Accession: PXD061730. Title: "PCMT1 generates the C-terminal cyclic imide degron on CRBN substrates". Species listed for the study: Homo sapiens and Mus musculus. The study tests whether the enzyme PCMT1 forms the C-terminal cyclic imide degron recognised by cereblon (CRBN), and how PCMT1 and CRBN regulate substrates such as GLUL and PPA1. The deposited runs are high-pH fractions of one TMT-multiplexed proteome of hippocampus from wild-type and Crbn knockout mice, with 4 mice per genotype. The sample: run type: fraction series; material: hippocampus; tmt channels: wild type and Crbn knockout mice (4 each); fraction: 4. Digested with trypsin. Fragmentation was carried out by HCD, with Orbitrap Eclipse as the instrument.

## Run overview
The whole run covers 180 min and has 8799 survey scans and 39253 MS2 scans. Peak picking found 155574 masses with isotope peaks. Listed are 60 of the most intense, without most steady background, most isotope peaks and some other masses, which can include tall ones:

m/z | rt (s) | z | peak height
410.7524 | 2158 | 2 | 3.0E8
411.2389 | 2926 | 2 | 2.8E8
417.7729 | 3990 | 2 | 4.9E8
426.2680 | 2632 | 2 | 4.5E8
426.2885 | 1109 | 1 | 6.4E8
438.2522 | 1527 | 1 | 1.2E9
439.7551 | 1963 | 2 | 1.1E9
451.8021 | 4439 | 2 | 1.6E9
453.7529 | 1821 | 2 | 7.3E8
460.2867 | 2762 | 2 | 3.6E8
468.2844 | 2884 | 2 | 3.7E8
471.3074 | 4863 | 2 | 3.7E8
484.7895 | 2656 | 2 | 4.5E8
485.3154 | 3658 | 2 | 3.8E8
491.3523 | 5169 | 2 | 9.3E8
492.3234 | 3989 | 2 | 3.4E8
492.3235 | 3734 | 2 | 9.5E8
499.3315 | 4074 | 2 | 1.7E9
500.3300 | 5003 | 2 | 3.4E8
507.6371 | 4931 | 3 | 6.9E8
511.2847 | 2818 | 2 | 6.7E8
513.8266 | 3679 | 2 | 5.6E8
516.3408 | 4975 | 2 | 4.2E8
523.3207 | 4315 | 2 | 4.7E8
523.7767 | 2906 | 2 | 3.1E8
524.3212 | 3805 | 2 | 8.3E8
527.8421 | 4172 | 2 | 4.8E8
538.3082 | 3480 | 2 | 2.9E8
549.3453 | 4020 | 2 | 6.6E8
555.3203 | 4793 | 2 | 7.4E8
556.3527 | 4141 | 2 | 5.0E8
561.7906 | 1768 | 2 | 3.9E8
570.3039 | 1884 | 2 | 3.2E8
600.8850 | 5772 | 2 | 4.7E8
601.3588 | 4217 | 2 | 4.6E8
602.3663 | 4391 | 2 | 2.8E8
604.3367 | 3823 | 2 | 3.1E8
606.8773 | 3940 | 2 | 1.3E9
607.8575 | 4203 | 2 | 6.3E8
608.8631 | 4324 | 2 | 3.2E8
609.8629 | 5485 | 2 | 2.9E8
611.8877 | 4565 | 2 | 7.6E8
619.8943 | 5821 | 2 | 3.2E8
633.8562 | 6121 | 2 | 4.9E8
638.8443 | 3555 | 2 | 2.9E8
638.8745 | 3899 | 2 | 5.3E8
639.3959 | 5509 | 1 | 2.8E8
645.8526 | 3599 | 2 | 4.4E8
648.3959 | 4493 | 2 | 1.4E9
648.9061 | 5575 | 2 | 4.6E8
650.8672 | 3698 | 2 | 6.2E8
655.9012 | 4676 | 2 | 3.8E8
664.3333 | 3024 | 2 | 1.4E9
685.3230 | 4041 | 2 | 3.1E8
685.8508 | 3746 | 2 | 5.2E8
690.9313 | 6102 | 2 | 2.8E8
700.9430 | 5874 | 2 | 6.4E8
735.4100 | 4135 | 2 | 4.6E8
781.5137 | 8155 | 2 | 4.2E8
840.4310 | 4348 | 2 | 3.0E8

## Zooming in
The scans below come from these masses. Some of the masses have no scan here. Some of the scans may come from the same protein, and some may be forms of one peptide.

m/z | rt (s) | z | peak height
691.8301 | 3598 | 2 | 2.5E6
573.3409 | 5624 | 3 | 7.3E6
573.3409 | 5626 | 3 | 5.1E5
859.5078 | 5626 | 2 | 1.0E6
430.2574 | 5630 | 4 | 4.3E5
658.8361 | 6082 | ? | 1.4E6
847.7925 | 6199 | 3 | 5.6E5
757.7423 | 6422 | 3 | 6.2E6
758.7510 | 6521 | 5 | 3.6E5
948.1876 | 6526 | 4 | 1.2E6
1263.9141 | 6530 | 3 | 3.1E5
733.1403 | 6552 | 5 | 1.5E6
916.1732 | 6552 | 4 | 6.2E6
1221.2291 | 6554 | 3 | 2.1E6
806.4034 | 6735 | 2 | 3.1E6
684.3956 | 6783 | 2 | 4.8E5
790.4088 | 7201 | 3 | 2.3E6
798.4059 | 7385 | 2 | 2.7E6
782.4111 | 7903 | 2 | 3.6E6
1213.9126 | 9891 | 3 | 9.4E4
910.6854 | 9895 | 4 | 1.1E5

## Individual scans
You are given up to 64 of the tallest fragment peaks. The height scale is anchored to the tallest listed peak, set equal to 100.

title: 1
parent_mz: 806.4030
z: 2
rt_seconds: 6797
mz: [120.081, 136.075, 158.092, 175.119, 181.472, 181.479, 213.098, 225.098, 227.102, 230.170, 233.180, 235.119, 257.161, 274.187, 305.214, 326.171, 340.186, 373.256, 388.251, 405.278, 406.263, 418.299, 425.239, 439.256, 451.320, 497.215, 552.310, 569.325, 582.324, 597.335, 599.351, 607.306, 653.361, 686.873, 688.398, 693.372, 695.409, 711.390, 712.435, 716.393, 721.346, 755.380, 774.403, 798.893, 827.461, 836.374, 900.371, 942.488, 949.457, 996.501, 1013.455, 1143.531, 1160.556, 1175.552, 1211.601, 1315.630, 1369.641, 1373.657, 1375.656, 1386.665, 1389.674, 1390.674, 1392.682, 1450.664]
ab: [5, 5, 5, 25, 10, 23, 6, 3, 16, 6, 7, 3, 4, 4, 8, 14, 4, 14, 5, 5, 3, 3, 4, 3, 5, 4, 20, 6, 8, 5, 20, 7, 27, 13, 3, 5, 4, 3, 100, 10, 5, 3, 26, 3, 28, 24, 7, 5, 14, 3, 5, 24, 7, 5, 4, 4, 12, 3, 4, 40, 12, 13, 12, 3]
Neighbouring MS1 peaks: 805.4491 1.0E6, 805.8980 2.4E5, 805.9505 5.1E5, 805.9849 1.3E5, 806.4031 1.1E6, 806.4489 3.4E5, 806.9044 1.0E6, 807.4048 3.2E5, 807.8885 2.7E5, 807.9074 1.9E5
Possible peptides: {"[TMTpro]-M[Oxidation]W[Dioxidation]DDLPEVVR": 0.90}
From: D-beta-hydroxybutyrate dehydrogenase, mitochondrial (Bdh1, Q80XN0)
Fragment annotation: y1-NH3 at 158.09 | y1 at 175.12 | y2-NH3 at 257.16 | y2 at 274.19 | cleaved tag at 305.21 | DLP internal at 326.17 | LPE internal at 340.19 | y3 at 373.26 | PEVV internal at 425.24 | LPEV internal at 439.26 | y5-NH3 at 582.32 | y5 at 599.35 | y6-NH3 at 695.41 | y6 at 712.44 | b3-CH4SO at 721.35 | prec-CH4SO 2+ at 774.40 | y7 at 827.46 | b4-CH4SO at 836.37 | b4 at 900.37 | y8 at 942.49 | b5-CH4SO at 949.46 | b5 at 1013.46 | y9-NH3 at 1143.53 | y9 at 1160.56 | b7-CH4SO at 1175.55

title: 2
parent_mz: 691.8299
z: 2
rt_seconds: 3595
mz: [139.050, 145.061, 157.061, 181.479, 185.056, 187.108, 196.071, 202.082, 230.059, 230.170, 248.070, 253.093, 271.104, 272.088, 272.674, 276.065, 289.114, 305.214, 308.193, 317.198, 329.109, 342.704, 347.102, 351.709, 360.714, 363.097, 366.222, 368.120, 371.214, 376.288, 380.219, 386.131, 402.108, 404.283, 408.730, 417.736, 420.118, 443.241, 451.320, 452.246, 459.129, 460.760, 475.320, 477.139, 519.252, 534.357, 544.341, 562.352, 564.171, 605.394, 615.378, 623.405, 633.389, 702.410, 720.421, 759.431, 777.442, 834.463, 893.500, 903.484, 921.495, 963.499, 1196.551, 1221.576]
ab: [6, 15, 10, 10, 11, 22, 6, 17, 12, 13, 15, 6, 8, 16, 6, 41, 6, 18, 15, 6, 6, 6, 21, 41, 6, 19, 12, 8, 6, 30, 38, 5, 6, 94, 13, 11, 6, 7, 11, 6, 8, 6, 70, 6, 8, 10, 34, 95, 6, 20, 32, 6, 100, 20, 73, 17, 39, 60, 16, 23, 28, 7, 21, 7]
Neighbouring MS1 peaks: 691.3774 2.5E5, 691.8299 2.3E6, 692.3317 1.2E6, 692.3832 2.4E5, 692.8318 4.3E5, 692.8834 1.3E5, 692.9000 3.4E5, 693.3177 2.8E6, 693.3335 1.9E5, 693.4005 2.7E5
Possible peptides: {"[TMTpro]-VASASGGSC[Carbamidomethyl]DAP": 0.99}
From: Drebrin (Dbn1, Q9QXS6)
Fragment annotation: SG internal at 145.06 | y2 at 187.11 | SGG internal at 202.08 | SC[Carbamidomethyl]-H2O internal at 230.06 | SC[Carbamidomethyl] internal at 248.07 | C[Carbamidomethyl]D internal at 276.07 | SGGS internal at 289.11 | cleaved tag at 305.21 | C[Carbamidomethyl]DA internal at 347.10 | SC[Carbamidomethyl]D internal at 363.10 | a1 at 376.29 | b1 at 404.28 | GSC[Carbamidomethyl]D internal at 420.12 | b2 at 475.32 | a3 at 534.36 | b3-H2O at 544.34 | b3 at 562.35 | a4 at 605.39 | b4-H2O at 615.38 | b4 at 633.39 | b5-H2O at 702.41 | b5 at 720.42 | b6-H2O at 759.43 | b6 at 777.44 | b7 at 834.46 | a8 at 893.50 | b8-H2O at 903.48 | b8 at 921.50 | b10 at 1196.55

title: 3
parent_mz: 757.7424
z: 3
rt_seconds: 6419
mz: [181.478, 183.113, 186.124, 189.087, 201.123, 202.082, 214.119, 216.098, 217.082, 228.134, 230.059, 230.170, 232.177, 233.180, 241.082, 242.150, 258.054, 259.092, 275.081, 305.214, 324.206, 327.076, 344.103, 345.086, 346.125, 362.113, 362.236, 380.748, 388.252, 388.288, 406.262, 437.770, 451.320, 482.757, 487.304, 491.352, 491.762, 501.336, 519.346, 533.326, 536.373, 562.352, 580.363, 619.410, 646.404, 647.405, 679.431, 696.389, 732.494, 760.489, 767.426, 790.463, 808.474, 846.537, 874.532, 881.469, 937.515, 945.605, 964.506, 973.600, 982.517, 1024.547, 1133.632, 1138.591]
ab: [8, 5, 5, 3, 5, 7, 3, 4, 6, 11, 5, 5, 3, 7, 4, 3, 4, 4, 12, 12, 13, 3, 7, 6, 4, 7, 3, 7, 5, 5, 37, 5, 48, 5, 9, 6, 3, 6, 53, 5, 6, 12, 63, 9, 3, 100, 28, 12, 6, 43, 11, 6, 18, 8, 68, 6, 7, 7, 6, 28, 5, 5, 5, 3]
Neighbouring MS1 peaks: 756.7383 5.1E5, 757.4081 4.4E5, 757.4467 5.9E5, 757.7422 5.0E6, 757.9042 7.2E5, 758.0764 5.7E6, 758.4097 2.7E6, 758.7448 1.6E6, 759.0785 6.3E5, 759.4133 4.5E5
Possible peptides: {"[TMTpro]-TIQLNVC[Carbamidomethyl]NSEEVEK[TMTpro]": 0.99}
From: D-beta-hydroxybutyrate dehydrogenase, mitochondrial (Bdh1, Q80XN0)
Fragment annotation: NV-CO internal at 186.12 | SE-CO internal at 189.09 | NS internal at 202.08 | NV internal at 214.12 | SE internal at 217.08 | LN internal at 228.13 | EE-H2O internal at 241.08 | IQ internal at 242.15 | EE internal at 259.09 | C[Carbamidomethyl]N internal at 275.08 | cleaved tag at 305.21 | C[Carbamidomethyl]NS-H2O internal at 344.10 | SEE internal at 346.13 | C[Carbamidomethyl]NS internal at 362.11 | b1 at 406.26 | y1 at 451.32 | a2 at 491.35 | b2-H2O at 501.34 | b2 at 519.35 | y2-H2O at 562.35 | y2 at 580.36 | a3 at 619.41 | b3 at 647.41 | y3 at 679.43 | a4 at 732.49 | b4 at 760.49 | y4-H2O at 790.46 | y4 at 808.47 | a5 at 846.54 | b5 at 874.53 | y5 at 937.52 | a6 at 945.61 | b6 at 973.60 | y6 at 1024.55 | b7 at 1133.63 | y7 at 1138.59

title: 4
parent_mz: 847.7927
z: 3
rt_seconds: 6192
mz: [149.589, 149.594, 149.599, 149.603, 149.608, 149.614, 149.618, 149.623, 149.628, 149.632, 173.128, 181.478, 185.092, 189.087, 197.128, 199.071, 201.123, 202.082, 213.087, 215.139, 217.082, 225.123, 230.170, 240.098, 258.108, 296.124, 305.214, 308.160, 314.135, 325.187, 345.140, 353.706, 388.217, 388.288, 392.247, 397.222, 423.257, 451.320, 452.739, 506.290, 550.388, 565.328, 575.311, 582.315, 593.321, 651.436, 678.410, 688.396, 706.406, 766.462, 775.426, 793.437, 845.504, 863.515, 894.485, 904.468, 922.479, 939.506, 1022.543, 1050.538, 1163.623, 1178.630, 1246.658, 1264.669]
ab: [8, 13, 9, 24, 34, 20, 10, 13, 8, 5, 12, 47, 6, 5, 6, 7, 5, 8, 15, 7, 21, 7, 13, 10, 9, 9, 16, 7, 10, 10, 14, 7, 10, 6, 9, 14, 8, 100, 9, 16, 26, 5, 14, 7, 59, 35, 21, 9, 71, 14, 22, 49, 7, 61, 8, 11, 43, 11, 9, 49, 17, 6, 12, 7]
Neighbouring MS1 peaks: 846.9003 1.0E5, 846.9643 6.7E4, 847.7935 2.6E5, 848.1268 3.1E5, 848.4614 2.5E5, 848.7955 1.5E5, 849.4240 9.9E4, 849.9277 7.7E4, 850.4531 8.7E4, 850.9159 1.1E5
Possible peptides: {"[TMTpro]-SNSLSEQLTVNSNPDTVK[TMTpro]": 0.99}
From: FK506-binding protein 15 (Fkbp15, Q6P9Q6)
Fragment annotation: SL-CO internal at 173.13 | PD-CO internal at 185.09 | SE-CO internal at 189.09 | LT-H2O internal at 197.13 | SE-H2O internal at 199.07 | SL internal at 201.12 | NS internal at 202.08 | PD internal at 213.09 | LT internal at 215.14 | SE internal at 217.08 | EQ-H2O internal at 240.10 | EQ internal at 258.11 | PDT-H2O internal at 296.12 | cleaved tag at 305.21 | PDT internal at 314.14 | SEQ internal at 345.14 | b1 at 392.25 | y5-H2O 2+ at 423.26 | y1 at 451.32 | b2 at 506.29 | y2 at 550.39 | a3 at 565.33 | b3-H2O at 575.31 | b3 at 593.32 | y3 at 651.44 | a4 at 678.41 | b4-H2O at 688.40 | b4 at 706.41 | y4 at 766.46 | b5-H2O at 775.43 | b5 at 793.44 | y5-H2O at 845.50 | y5 at 863.52 | a6 at 894.49 | b6-H2O at 904.47 | b6 at 922.48 | a7 at 1022.54 | b7 at 1050.54 | b8 at 1163.62 | y8 at 1178.63 | b9-H2O at 1246.66 | b9 at 1264.67

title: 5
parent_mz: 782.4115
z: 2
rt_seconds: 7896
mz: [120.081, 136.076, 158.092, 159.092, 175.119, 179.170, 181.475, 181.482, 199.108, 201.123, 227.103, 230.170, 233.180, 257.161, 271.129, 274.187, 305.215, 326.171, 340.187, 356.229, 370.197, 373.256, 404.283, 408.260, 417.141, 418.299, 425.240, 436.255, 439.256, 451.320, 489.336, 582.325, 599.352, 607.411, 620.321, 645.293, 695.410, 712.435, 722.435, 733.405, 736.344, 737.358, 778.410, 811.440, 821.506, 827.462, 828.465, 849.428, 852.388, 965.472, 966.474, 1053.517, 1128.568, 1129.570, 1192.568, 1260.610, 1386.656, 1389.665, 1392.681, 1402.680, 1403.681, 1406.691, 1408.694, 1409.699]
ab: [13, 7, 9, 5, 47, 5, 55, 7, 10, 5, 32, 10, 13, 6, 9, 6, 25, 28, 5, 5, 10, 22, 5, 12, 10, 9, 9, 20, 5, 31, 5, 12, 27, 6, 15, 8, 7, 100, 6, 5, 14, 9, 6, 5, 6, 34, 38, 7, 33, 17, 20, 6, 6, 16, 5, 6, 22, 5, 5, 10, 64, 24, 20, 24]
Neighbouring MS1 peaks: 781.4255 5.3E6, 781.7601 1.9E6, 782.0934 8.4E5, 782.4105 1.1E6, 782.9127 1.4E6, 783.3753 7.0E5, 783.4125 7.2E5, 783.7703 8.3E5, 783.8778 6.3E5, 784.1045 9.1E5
Against scan 1, this peptide measures about 47.98 Da lighter. Recurring here: scan 1's y1, y2, y3, y5, y6 and y7. Moved by the same mass: that scan's b4 to 852.39, b5 to 965.47.
Possible peptides: {"[TMTpro]-MWDDLPEVVR": 0.99}
From: D-beta-hydroxybutyrate dehydrogenase, mitochondrial (Bdh1, Q80XN0)
Fragment annotation: y1-NH3 at 158.09 | imm W at 159.09 | y1 at 175.12 | y2-NH3 at 257.16 | y2 at 274.19 | cleaved tag at 305.22 | DLP internal at 326.17 | LPE internal at 340.19 | y3-NH3 at 356.23 | y3 at 373.26 | a1 at 408.26 | WDD internal at 417.14 | PEVV internal at 425.24 | b1 at 436.26 | LPEV internal at 439.26 | y5-NH3 at 582.33 | y5 at 599.35 | y6-NH3 at 695.41 | y6 at 712.44 | b3 at 737.36 | y7 at 827.46 | b4 at 852.39 | b5 at 965.47 | b5 13C at 966.47 | y9 at 1128.57

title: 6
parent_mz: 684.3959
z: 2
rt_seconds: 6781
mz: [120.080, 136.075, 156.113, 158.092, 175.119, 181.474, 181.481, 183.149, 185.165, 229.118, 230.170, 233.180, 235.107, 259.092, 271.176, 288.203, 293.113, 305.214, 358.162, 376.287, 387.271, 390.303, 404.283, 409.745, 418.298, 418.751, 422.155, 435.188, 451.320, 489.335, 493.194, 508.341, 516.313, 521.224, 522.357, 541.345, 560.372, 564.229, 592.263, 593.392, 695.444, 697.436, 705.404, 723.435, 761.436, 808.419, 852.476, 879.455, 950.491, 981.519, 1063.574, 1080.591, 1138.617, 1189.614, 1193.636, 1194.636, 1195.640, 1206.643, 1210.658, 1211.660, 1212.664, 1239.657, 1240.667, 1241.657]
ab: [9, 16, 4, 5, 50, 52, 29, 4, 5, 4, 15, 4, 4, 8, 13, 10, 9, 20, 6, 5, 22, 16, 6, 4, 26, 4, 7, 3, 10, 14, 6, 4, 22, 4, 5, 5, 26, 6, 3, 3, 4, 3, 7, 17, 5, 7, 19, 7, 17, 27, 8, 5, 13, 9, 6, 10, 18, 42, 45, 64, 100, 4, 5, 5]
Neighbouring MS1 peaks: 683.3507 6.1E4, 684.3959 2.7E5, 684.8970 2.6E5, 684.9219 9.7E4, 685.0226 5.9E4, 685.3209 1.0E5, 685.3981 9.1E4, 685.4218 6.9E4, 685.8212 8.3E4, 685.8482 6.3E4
Possible peptides: {"[TMTpro]-LAAYEEVIR": 0.99}
From: Drebrin (Dbn1, Q9QXS6)
Fragment annotation: imm Y at 136.08 | y1-NH3 at 158.09 | y1 at 175.12 | y2-NH3 at 271.18 | y2 at 288.20 | cleaved tag at 305.21 | EEV internal at 358.16 | y3 at 387.27 | a1 at 390.30 | b1 at 418.30 | YEE internal at 422.16 | AAYE internal at 435.19 | b2 at 489.34 | AYEE internal at 493.19 | y4 at 516.31 | YEEV internal at 521.22 | b3 at 560.37 | a4 at 695.44 | b4 at 723.44 | y6 at 808.42 | b5 at 852.48 | y7 at 879.46 | y8 at 950.49 | b6 at 981.52 | b7 at 1080.59

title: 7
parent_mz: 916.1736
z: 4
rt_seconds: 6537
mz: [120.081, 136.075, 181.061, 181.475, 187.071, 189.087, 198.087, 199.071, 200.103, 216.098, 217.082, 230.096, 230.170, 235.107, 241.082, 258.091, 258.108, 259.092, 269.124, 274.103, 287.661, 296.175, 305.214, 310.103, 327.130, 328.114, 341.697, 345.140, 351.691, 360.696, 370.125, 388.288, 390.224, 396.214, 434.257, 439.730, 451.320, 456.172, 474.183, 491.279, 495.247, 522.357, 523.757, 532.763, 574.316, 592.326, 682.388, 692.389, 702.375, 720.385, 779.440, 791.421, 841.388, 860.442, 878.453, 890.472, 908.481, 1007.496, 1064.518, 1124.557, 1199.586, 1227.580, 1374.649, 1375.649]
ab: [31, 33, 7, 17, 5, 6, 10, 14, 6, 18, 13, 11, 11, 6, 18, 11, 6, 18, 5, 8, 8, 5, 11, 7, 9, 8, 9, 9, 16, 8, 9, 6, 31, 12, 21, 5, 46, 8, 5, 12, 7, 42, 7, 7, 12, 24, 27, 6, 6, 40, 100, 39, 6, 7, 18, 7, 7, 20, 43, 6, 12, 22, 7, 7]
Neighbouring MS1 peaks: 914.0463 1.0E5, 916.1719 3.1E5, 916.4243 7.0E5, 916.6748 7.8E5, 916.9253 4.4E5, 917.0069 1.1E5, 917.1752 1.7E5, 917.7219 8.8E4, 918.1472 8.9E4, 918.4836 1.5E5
Possible peptides: {"[TMTpro]-EGTQASEGYFSQSQEEEFAQSEEPC[Carbamidomethyl]AK[TMTpro]": 0.99}
From: Drebrin (Dbn1, Q9QXS6)
Fragment annotation: imm F at 120.08 | imm Y at 136.08 | EG internal at 187.07 | SE-CO internal at 189.09 | SQ-H2O internal at 198.09 | SE-H2O internal at 199.07 | QA internal at 200.10 | SQ internal at 216.10 | SE internal at 217.08 | PC[Carbamidomethyl]-CO internal at 230.10 | FS internal at 235.11 | EE-H2O internal at 241.08 | PC[Carbamidomethyl] internal at 258.09 | QE internal at 258.11 | EE internal at 259.09 | SEG internal at 274.10 | cleaved tag at 305.21 | SQE-H2O internal at 327.13 | y3 2+ at 341.70 | SQE internal at 345.14 | y4 2+ at 390.22 | b1 at 434.26 | y1 at 451.32 | SQEE internal at 474.18 | b2 at 491.28 | y2 at 522.36 | b3-H2O at 574.32 | b3 at 592.33 | y3 at 682.39 | a4 at 692.39 | b4-H2O at 702.38 | b4 at 720.39 | y4 at 779.44 | b5 at 791.42 | b6-H2O at 860.44 | b6 at 878.45 | y5-H2O at 890.47 | y5 at 908.48 | b7 at 1007.50 | b8 at 1064.52 | y7 at 1124.56 | a9 at 1199.59 | b9 at 1227.58 | b10 at 1374.65 | b10 13C at 1375.65

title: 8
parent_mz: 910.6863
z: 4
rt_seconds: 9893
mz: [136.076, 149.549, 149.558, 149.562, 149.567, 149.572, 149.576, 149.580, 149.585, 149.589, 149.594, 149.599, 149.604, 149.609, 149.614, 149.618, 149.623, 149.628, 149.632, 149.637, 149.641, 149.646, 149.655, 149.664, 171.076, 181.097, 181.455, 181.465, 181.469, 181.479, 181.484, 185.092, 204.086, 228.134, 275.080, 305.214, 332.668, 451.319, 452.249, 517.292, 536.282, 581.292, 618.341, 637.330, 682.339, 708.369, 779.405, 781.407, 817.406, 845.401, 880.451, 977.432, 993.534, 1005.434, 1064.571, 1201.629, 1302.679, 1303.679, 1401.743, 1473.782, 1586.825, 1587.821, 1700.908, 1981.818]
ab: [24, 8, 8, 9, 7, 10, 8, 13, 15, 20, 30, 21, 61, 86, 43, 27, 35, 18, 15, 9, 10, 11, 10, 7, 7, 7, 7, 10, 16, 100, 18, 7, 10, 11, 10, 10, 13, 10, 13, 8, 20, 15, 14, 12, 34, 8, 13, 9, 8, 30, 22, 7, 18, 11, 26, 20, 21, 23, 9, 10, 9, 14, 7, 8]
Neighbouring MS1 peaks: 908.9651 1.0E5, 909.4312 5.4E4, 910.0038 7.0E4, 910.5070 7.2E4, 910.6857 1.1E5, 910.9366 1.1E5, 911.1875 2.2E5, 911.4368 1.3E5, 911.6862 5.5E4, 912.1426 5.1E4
Possible peptides: {"[TMTpro]-M[Oxidation]ETYC[Carbamidomethyl]NSGSTDTSSVINAVTHALTAATPYTR": 0.99}
From: D-beta-hydroxybutyrate dehydrogenase, mitochondrial (Bdh1, Q80XN0)
Fragment annotation: imm Y at 136.08 | cleaved tag at 305.21 | b1 at 452.25 | b2-CH4SO at 517.29 | y4 at 536.28 | b2 at 581.29 | b3-CH4SO at 618.34 | y5 at 637.33 | b3 at 682.34 | y6 at 708.37 | y7 at 779.41 | b4-CH4SO at 781.41 | a4 at 817.41 | b4 at 845.40 | y8 at 880.45 | a5 at 977.43 | y9 at 993.53 | b5 at 1005.43 | y10 at 1064.57 | y11 at 1201.63 | y12 at 1302.68 | y12 13C at 1303.68 | y13 at 1401.74 | y15 at 1586.83 | y15 13C at 1587.82

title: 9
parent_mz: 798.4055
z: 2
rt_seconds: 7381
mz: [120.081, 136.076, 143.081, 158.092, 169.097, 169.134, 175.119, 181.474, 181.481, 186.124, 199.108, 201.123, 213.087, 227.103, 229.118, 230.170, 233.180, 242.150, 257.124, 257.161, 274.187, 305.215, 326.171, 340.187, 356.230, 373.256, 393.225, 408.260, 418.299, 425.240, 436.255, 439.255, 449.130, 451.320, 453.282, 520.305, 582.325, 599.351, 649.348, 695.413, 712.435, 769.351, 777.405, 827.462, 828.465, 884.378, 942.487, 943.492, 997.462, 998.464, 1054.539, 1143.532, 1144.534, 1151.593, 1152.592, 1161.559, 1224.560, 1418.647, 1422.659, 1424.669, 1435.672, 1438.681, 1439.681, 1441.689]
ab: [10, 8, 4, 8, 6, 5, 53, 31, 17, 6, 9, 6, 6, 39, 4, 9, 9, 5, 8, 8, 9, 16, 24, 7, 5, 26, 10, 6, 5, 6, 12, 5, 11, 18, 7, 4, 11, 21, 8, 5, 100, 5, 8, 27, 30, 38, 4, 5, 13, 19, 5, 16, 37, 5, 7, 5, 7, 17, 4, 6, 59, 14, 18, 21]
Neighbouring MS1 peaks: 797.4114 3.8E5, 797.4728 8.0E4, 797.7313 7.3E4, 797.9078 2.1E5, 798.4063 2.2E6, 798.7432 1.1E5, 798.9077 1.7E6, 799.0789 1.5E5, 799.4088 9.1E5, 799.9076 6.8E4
Relative to scan 1, this peptide measures about 16.00 Da lighter. Shared peaks include scan 1's y1, y2, y3, y5, y6, y7 and y8. Shifted by that mass: that scan's b4 to 884.38, b5 to 997.46.
Possible peptides: {"[TMTpro]-MW[Dioxidation]DDLPEVVR": 0.90}
From: D-beta-hydroxybutyrate dehydrogenase, mitochondrial (Bdh1, Q80XN0)
Fragment annotation: y1-NH3 at 158.09 | y1 at 175.12 | y2-NH3 at 257.16 | y2 at 274.19 | cleaved tag at 305.22 | DLP internal at 326.17 | LPE internal at 340.19 | y3-NH3 at 356.23 | y3 at 373.26 | a1 at 408.26 | PEVV internal at 425.24 | b1 at 436.26 | LPEV internal at 439.26 | W[Dioxidation]DD internal at 449.13 | y5-NH3 at 582.33 | y5 at 599.35 | y6-NH3 at 695.41 | y6 at 712.44 | b3 at 769.35 | y7 at 827.46 | b4 at 884.38 | y8 at 942.49 | b5 at 997.46 | y9-NH3 at 1143.53

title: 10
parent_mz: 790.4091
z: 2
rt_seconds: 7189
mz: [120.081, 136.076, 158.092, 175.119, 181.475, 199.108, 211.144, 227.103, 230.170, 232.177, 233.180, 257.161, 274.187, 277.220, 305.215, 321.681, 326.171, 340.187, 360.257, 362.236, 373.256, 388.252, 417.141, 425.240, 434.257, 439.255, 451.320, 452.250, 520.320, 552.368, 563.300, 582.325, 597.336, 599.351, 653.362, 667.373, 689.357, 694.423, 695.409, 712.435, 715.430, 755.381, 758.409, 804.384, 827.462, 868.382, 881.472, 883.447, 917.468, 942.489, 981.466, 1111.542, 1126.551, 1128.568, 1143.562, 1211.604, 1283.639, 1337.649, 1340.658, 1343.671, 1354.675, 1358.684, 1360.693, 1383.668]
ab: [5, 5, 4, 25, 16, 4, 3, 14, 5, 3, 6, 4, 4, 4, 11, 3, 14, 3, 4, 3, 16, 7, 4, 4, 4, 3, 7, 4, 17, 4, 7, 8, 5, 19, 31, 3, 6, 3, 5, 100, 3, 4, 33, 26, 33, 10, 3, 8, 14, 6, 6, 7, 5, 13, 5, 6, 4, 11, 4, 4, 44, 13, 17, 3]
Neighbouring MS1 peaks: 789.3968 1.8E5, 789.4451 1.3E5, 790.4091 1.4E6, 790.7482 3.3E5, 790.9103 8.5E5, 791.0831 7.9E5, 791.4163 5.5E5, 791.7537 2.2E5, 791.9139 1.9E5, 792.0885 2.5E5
Compared with scan 5, this peptide measures about 16.00 Da heavier. Shared peaks include that scan's y1, y2, y3, y5, y6, y7 and y9. Shifted by that mass: that scan's b1 to 452.25, b4 to 868.38, b5 to 981.47.
Possible peptides: {"[TMTpro]-M[Oxidation]WDDLPEVVR": 0.99}
From: D-beta-hydroxybutyrate dehydrogenase, mitochondrial (Bdh1, Q80XN0)
Fragment annotation: y1-NH3 at 158.09 | y1 at 175.12 | y2-NH3 at 257.16 | y2 at 274.19 | cleaved tag at 305.22 | DLP internal at 326.17 | LPE internal at 340.19 | y3 at 373.26 | WDD internal at 417.14 | PEVV internal at 425.24 | LPEV internal at 439.26 | b1 at 452.25 | y5-NH3 at 582.33 | y5 at 599.35 | b3-CH4SO at 689.36 | y6-H2O at 694.42 | y6-NH3 at 695.41 | y6 at 712.44 | prec-CH4SO 2+ at 758.41 | b4-CH4SO at 804.38 | y7 at 827.46 | b4 at 868.38 | b5-CH4SO at 917.47 | y8 at 942.49 | b5 at 981.47 | y9-NH3 at 1111.54 | y9 at 1128.57 | b7-CH4SO at 1143.56

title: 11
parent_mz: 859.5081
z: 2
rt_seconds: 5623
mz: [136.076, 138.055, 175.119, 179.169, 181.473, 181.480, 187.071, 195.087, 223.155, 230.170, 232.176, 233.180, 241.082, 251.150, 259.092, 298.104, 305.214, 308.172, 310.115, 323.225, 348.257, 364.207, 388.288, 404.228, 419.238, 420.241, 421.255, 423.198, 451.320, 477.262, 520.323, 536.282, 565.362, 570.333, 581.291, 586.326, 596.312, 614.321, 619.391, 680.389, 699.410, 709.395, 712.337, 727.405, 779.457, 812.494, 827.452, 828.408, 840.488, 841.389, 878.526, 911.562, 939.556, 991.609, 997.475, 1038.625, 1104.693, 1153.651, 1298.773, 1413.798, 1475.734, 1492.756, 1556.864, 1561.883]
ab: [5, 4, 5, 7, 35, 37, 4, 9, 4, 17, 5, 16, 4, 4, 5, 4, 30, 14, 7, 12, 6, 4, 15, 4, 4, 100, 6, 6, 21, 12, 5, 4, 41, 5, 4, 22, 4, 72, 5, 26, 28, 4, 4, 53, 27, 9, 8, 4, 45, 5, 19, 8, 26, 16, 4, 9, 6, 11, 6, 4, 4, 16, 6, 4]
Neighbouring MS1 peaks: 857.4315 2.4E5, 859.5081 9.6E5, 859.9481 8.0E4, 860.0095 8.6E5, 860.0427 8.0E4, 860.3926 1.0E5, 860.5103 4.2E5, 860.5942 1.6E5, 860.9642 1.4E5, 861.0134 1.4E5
Possible peptides: {"[TMTpro]-N[Deamidated]GHIIVVDNK[TMTpro]": 0.99}
From: Tripartite motif-containing protein 3 (Trim3, Q9R1R2) (or a close relative)
Fragment annotation: GH internal at 195.09 | HI-CO internal at 223.16 | HI internal at 251.15 | cleaved tag at 305.21 | GHI internal at 308.17 | b1 at 420.24 | GHII internal at 421.26 | y1 at 451.32 | b2 at 477.26 | y2 at 565.36 | a3 at 586.33 | b3-H2O at 596.31 | b3 at 614.32 | y3 at 680.39 | a4 at 699.41 | b4-H2O at 709.40 | b4 at 727.41 | y4 at 779.46 | a5 at 812.49 | b5 at 840.49 | y5 at 878.53 | a6 at 911.56 | b6 at 939.56 | y6 at 991.61 | b7 at 1038.63 | y7 at 1104.69 | b8 at 1153.65 | y9 at 1298.77

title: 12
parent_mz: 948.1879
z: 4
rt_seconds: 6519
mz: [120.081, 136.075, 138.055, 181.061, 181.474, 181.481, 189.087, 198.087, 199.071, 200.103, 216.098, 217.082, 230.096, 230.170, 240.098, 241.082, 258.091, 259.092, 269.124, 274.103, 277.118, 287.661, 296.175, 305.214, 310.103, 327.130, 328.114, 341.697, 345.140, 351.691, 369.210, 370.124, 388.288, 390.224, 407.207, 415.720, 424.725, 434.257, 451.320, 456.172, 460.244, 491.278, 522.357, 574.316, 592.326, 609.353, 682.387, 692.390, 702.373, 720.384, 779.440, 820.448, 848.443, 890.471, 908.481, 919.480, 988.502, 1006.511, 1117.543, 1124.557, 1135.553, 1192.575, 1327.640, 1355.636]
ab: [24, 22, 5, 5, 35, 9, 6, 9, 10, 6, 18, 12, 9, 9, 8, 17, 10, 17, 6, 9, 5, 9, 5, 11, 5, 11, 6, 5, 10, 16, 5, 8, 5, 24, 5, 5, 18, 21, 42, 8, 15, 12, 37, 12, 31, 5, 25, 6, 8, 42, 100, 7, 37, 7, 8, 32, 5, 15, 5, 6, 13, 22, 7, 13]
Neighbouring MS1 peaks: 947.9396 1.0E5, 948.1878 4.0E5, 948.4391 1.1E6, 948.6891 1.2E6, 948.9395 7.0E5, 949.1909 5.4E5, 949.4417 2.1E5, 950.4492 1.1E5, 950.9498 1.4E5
Possible peptides: {"[TMTpro]-EGTQQASEGYFSQSQEEEFAQSEEPC[Carbamidomethyl]AK[TMTpro]": 0.99}
From: a variant or close relative of Drebrin (Dbn1, Q9QXS6)
Fragment annotation: imm F at 120.08 | imm Y at 136.08 | SE-CO internal at 189.09 | SQ-H2O internal at 198.09 | SE-H2O internal at 199.07 | QA internal at 200.10 | SQ internal at 216.10 | SE internal at 217.08 | PC[Carbamidomethyl]-CO internal at 230.10 | EE-H2O internal at 241.08 | PC[Carbamidomethyl] internal at 258.09 | EE internal at 259.09 | SEG internal at 274.10 | EF internal at 277.12 | cleaved tag at 305.21 | SQE-H2O internal at 327.13 | y3 2+ at 341.70 | SQE internal at 345.14 | y4 2+ at 390.22 | b1 at 434.26 | y1 at 451.32 | b2 at 491.28 | y2 at 522.36 | b3-H2O at 574.32 | b3 at 592.33 | y3 at 682.39 | a4 at 692.39 | b4-H2O at 702.37 | b4 at 720.38 | y4 at 779.44 | a5 at 820.45 | b5 at 848.44 | y5-H2O at 890.47 | y5 at 908.48 | b6 at 919.48 | b7-H2O at 988.50 | b7 at 1006.51 | b8-H2O at 1117.54 | y7 at 1124.56 | b8 at 1135.55 | b9 at 1192.58 | a10 at 1327.64 | b10 at 1355.64

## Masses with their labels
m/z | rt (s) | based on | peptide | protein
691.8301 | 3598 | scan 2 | [TMTpro]-VASASGGSC[Carbamidomethyl]DAP | Dbn1
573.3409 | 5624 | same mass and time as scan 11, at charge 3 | [TMTpro]-N[Deamidated]GHIIVVDNK[TMTpro] | Trim3 (or a close relative)
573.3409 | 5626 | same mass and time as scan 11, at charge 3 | [TMTpro]-N[Deamidated]GHIIVVDNK[TMTpro] | Trim3 (or a close relative)
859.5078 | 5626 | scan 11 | [TMTpro]-N[Deamidated]GHIIVVDNK[TMTpro] | Trim3 (or a close relative)
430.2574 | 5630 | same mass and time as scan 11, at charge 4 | [TMTpro]-N[Deamidated]GHIIVVDNK[TMTpro] | Trim3 (or a close relative)
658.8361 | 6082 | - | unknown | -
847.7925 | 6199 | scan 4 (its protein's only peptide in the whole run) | [TMTpro]-SNSLSEQLTVNSNPDTVK[TMTpro] | Fkbp15 (rests on one peptide)
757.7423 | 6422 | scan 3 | [TMTpro]-TIQLNVC[Carbamidomethyl]NSEEVEK[TMTpro] | Bdh1
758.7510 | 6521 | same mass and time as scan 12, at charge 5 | [TMTpro]-EGTQQASEGYFSQSQEEEFAQSEEPC[Carbamidomethyl]AK[TMTpro] | a variant or close relative of Dbn1
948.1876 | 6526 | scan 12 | [TMTpro]-EGTQQASEGYFSQSQEEEFAQSEEPC[Carbamidomethyl]AK[TMTpro] | a variant or close relative of Dbn1
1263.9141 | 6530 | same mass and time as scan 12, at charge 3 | [TMTpro]-EGTQQASEGYFSQSQEEEFAQSEEPC[Carbamidomethyl]AK[TMTpro] | a variant or close relative of Dbn1
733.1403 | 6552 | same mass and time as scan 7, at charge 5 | [TMTpro]-EGTQASEGYFSQSQEEEFAQSEEPC[Carbamidomethyl]AK[TMTpro] | Dbn1
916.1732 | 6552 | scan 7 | [TMTpro]-EGTQASEGYFSQSQEEEFAQSEEPC[Carbamidomethyl]AK[TMTpro] | Dbn1
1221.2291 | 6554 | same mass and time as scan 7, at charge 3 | [TMTpro]-EGTQASEGYFSQSQEEEFAQSEEPC[Carbamidomethyl]AK[TMTpro] | Dbn1
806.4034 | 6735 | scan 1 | [TMTpro]-M[Oxidation]W[Dioxidation]DDLPEVVR | Bdh1
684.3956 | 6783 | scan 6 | [TMTpro]-LAAYEEVIR | Dbn1
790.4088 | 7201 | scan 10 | [TMTpro]-M[Oxidation]WDDLPEVVR | Bdh1
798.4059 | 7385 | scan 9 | [TMTpro]-MW[Dioxidation]DDLPEVVR | Bdh1
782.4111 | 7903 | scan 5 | [TMTpro]-MWDDLPEVVR | Bdh1
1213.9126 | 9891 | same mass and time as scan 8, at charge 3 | [TMTpro]-M[Oxidation]ETYC[Carbamidomethyl]NSGSTDTSSVINAVTHALTAATPYTR | Bdh1
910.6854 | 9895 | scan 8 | [TMTpro]-M[Oxidation]ETYC[Carbamidomethyl]NSGSTDTSSVINAVTHALTAATPYTR | Bdh1

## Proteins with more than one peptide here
- Scans 1, 3, 5, 8, 9 and 10: 3 peptides of D-beta-hydroxybutyrate dehydrogenase, mitochondrial (Bdh1, Q80XN0). These scans cover residues 109-122, 260-269 and 284-314 of its 343 residues.
- Scans 2, 6, 7 and 12: 4 peptides of Drebrin (Dbn1, Q9QXS6) or of its close relatives.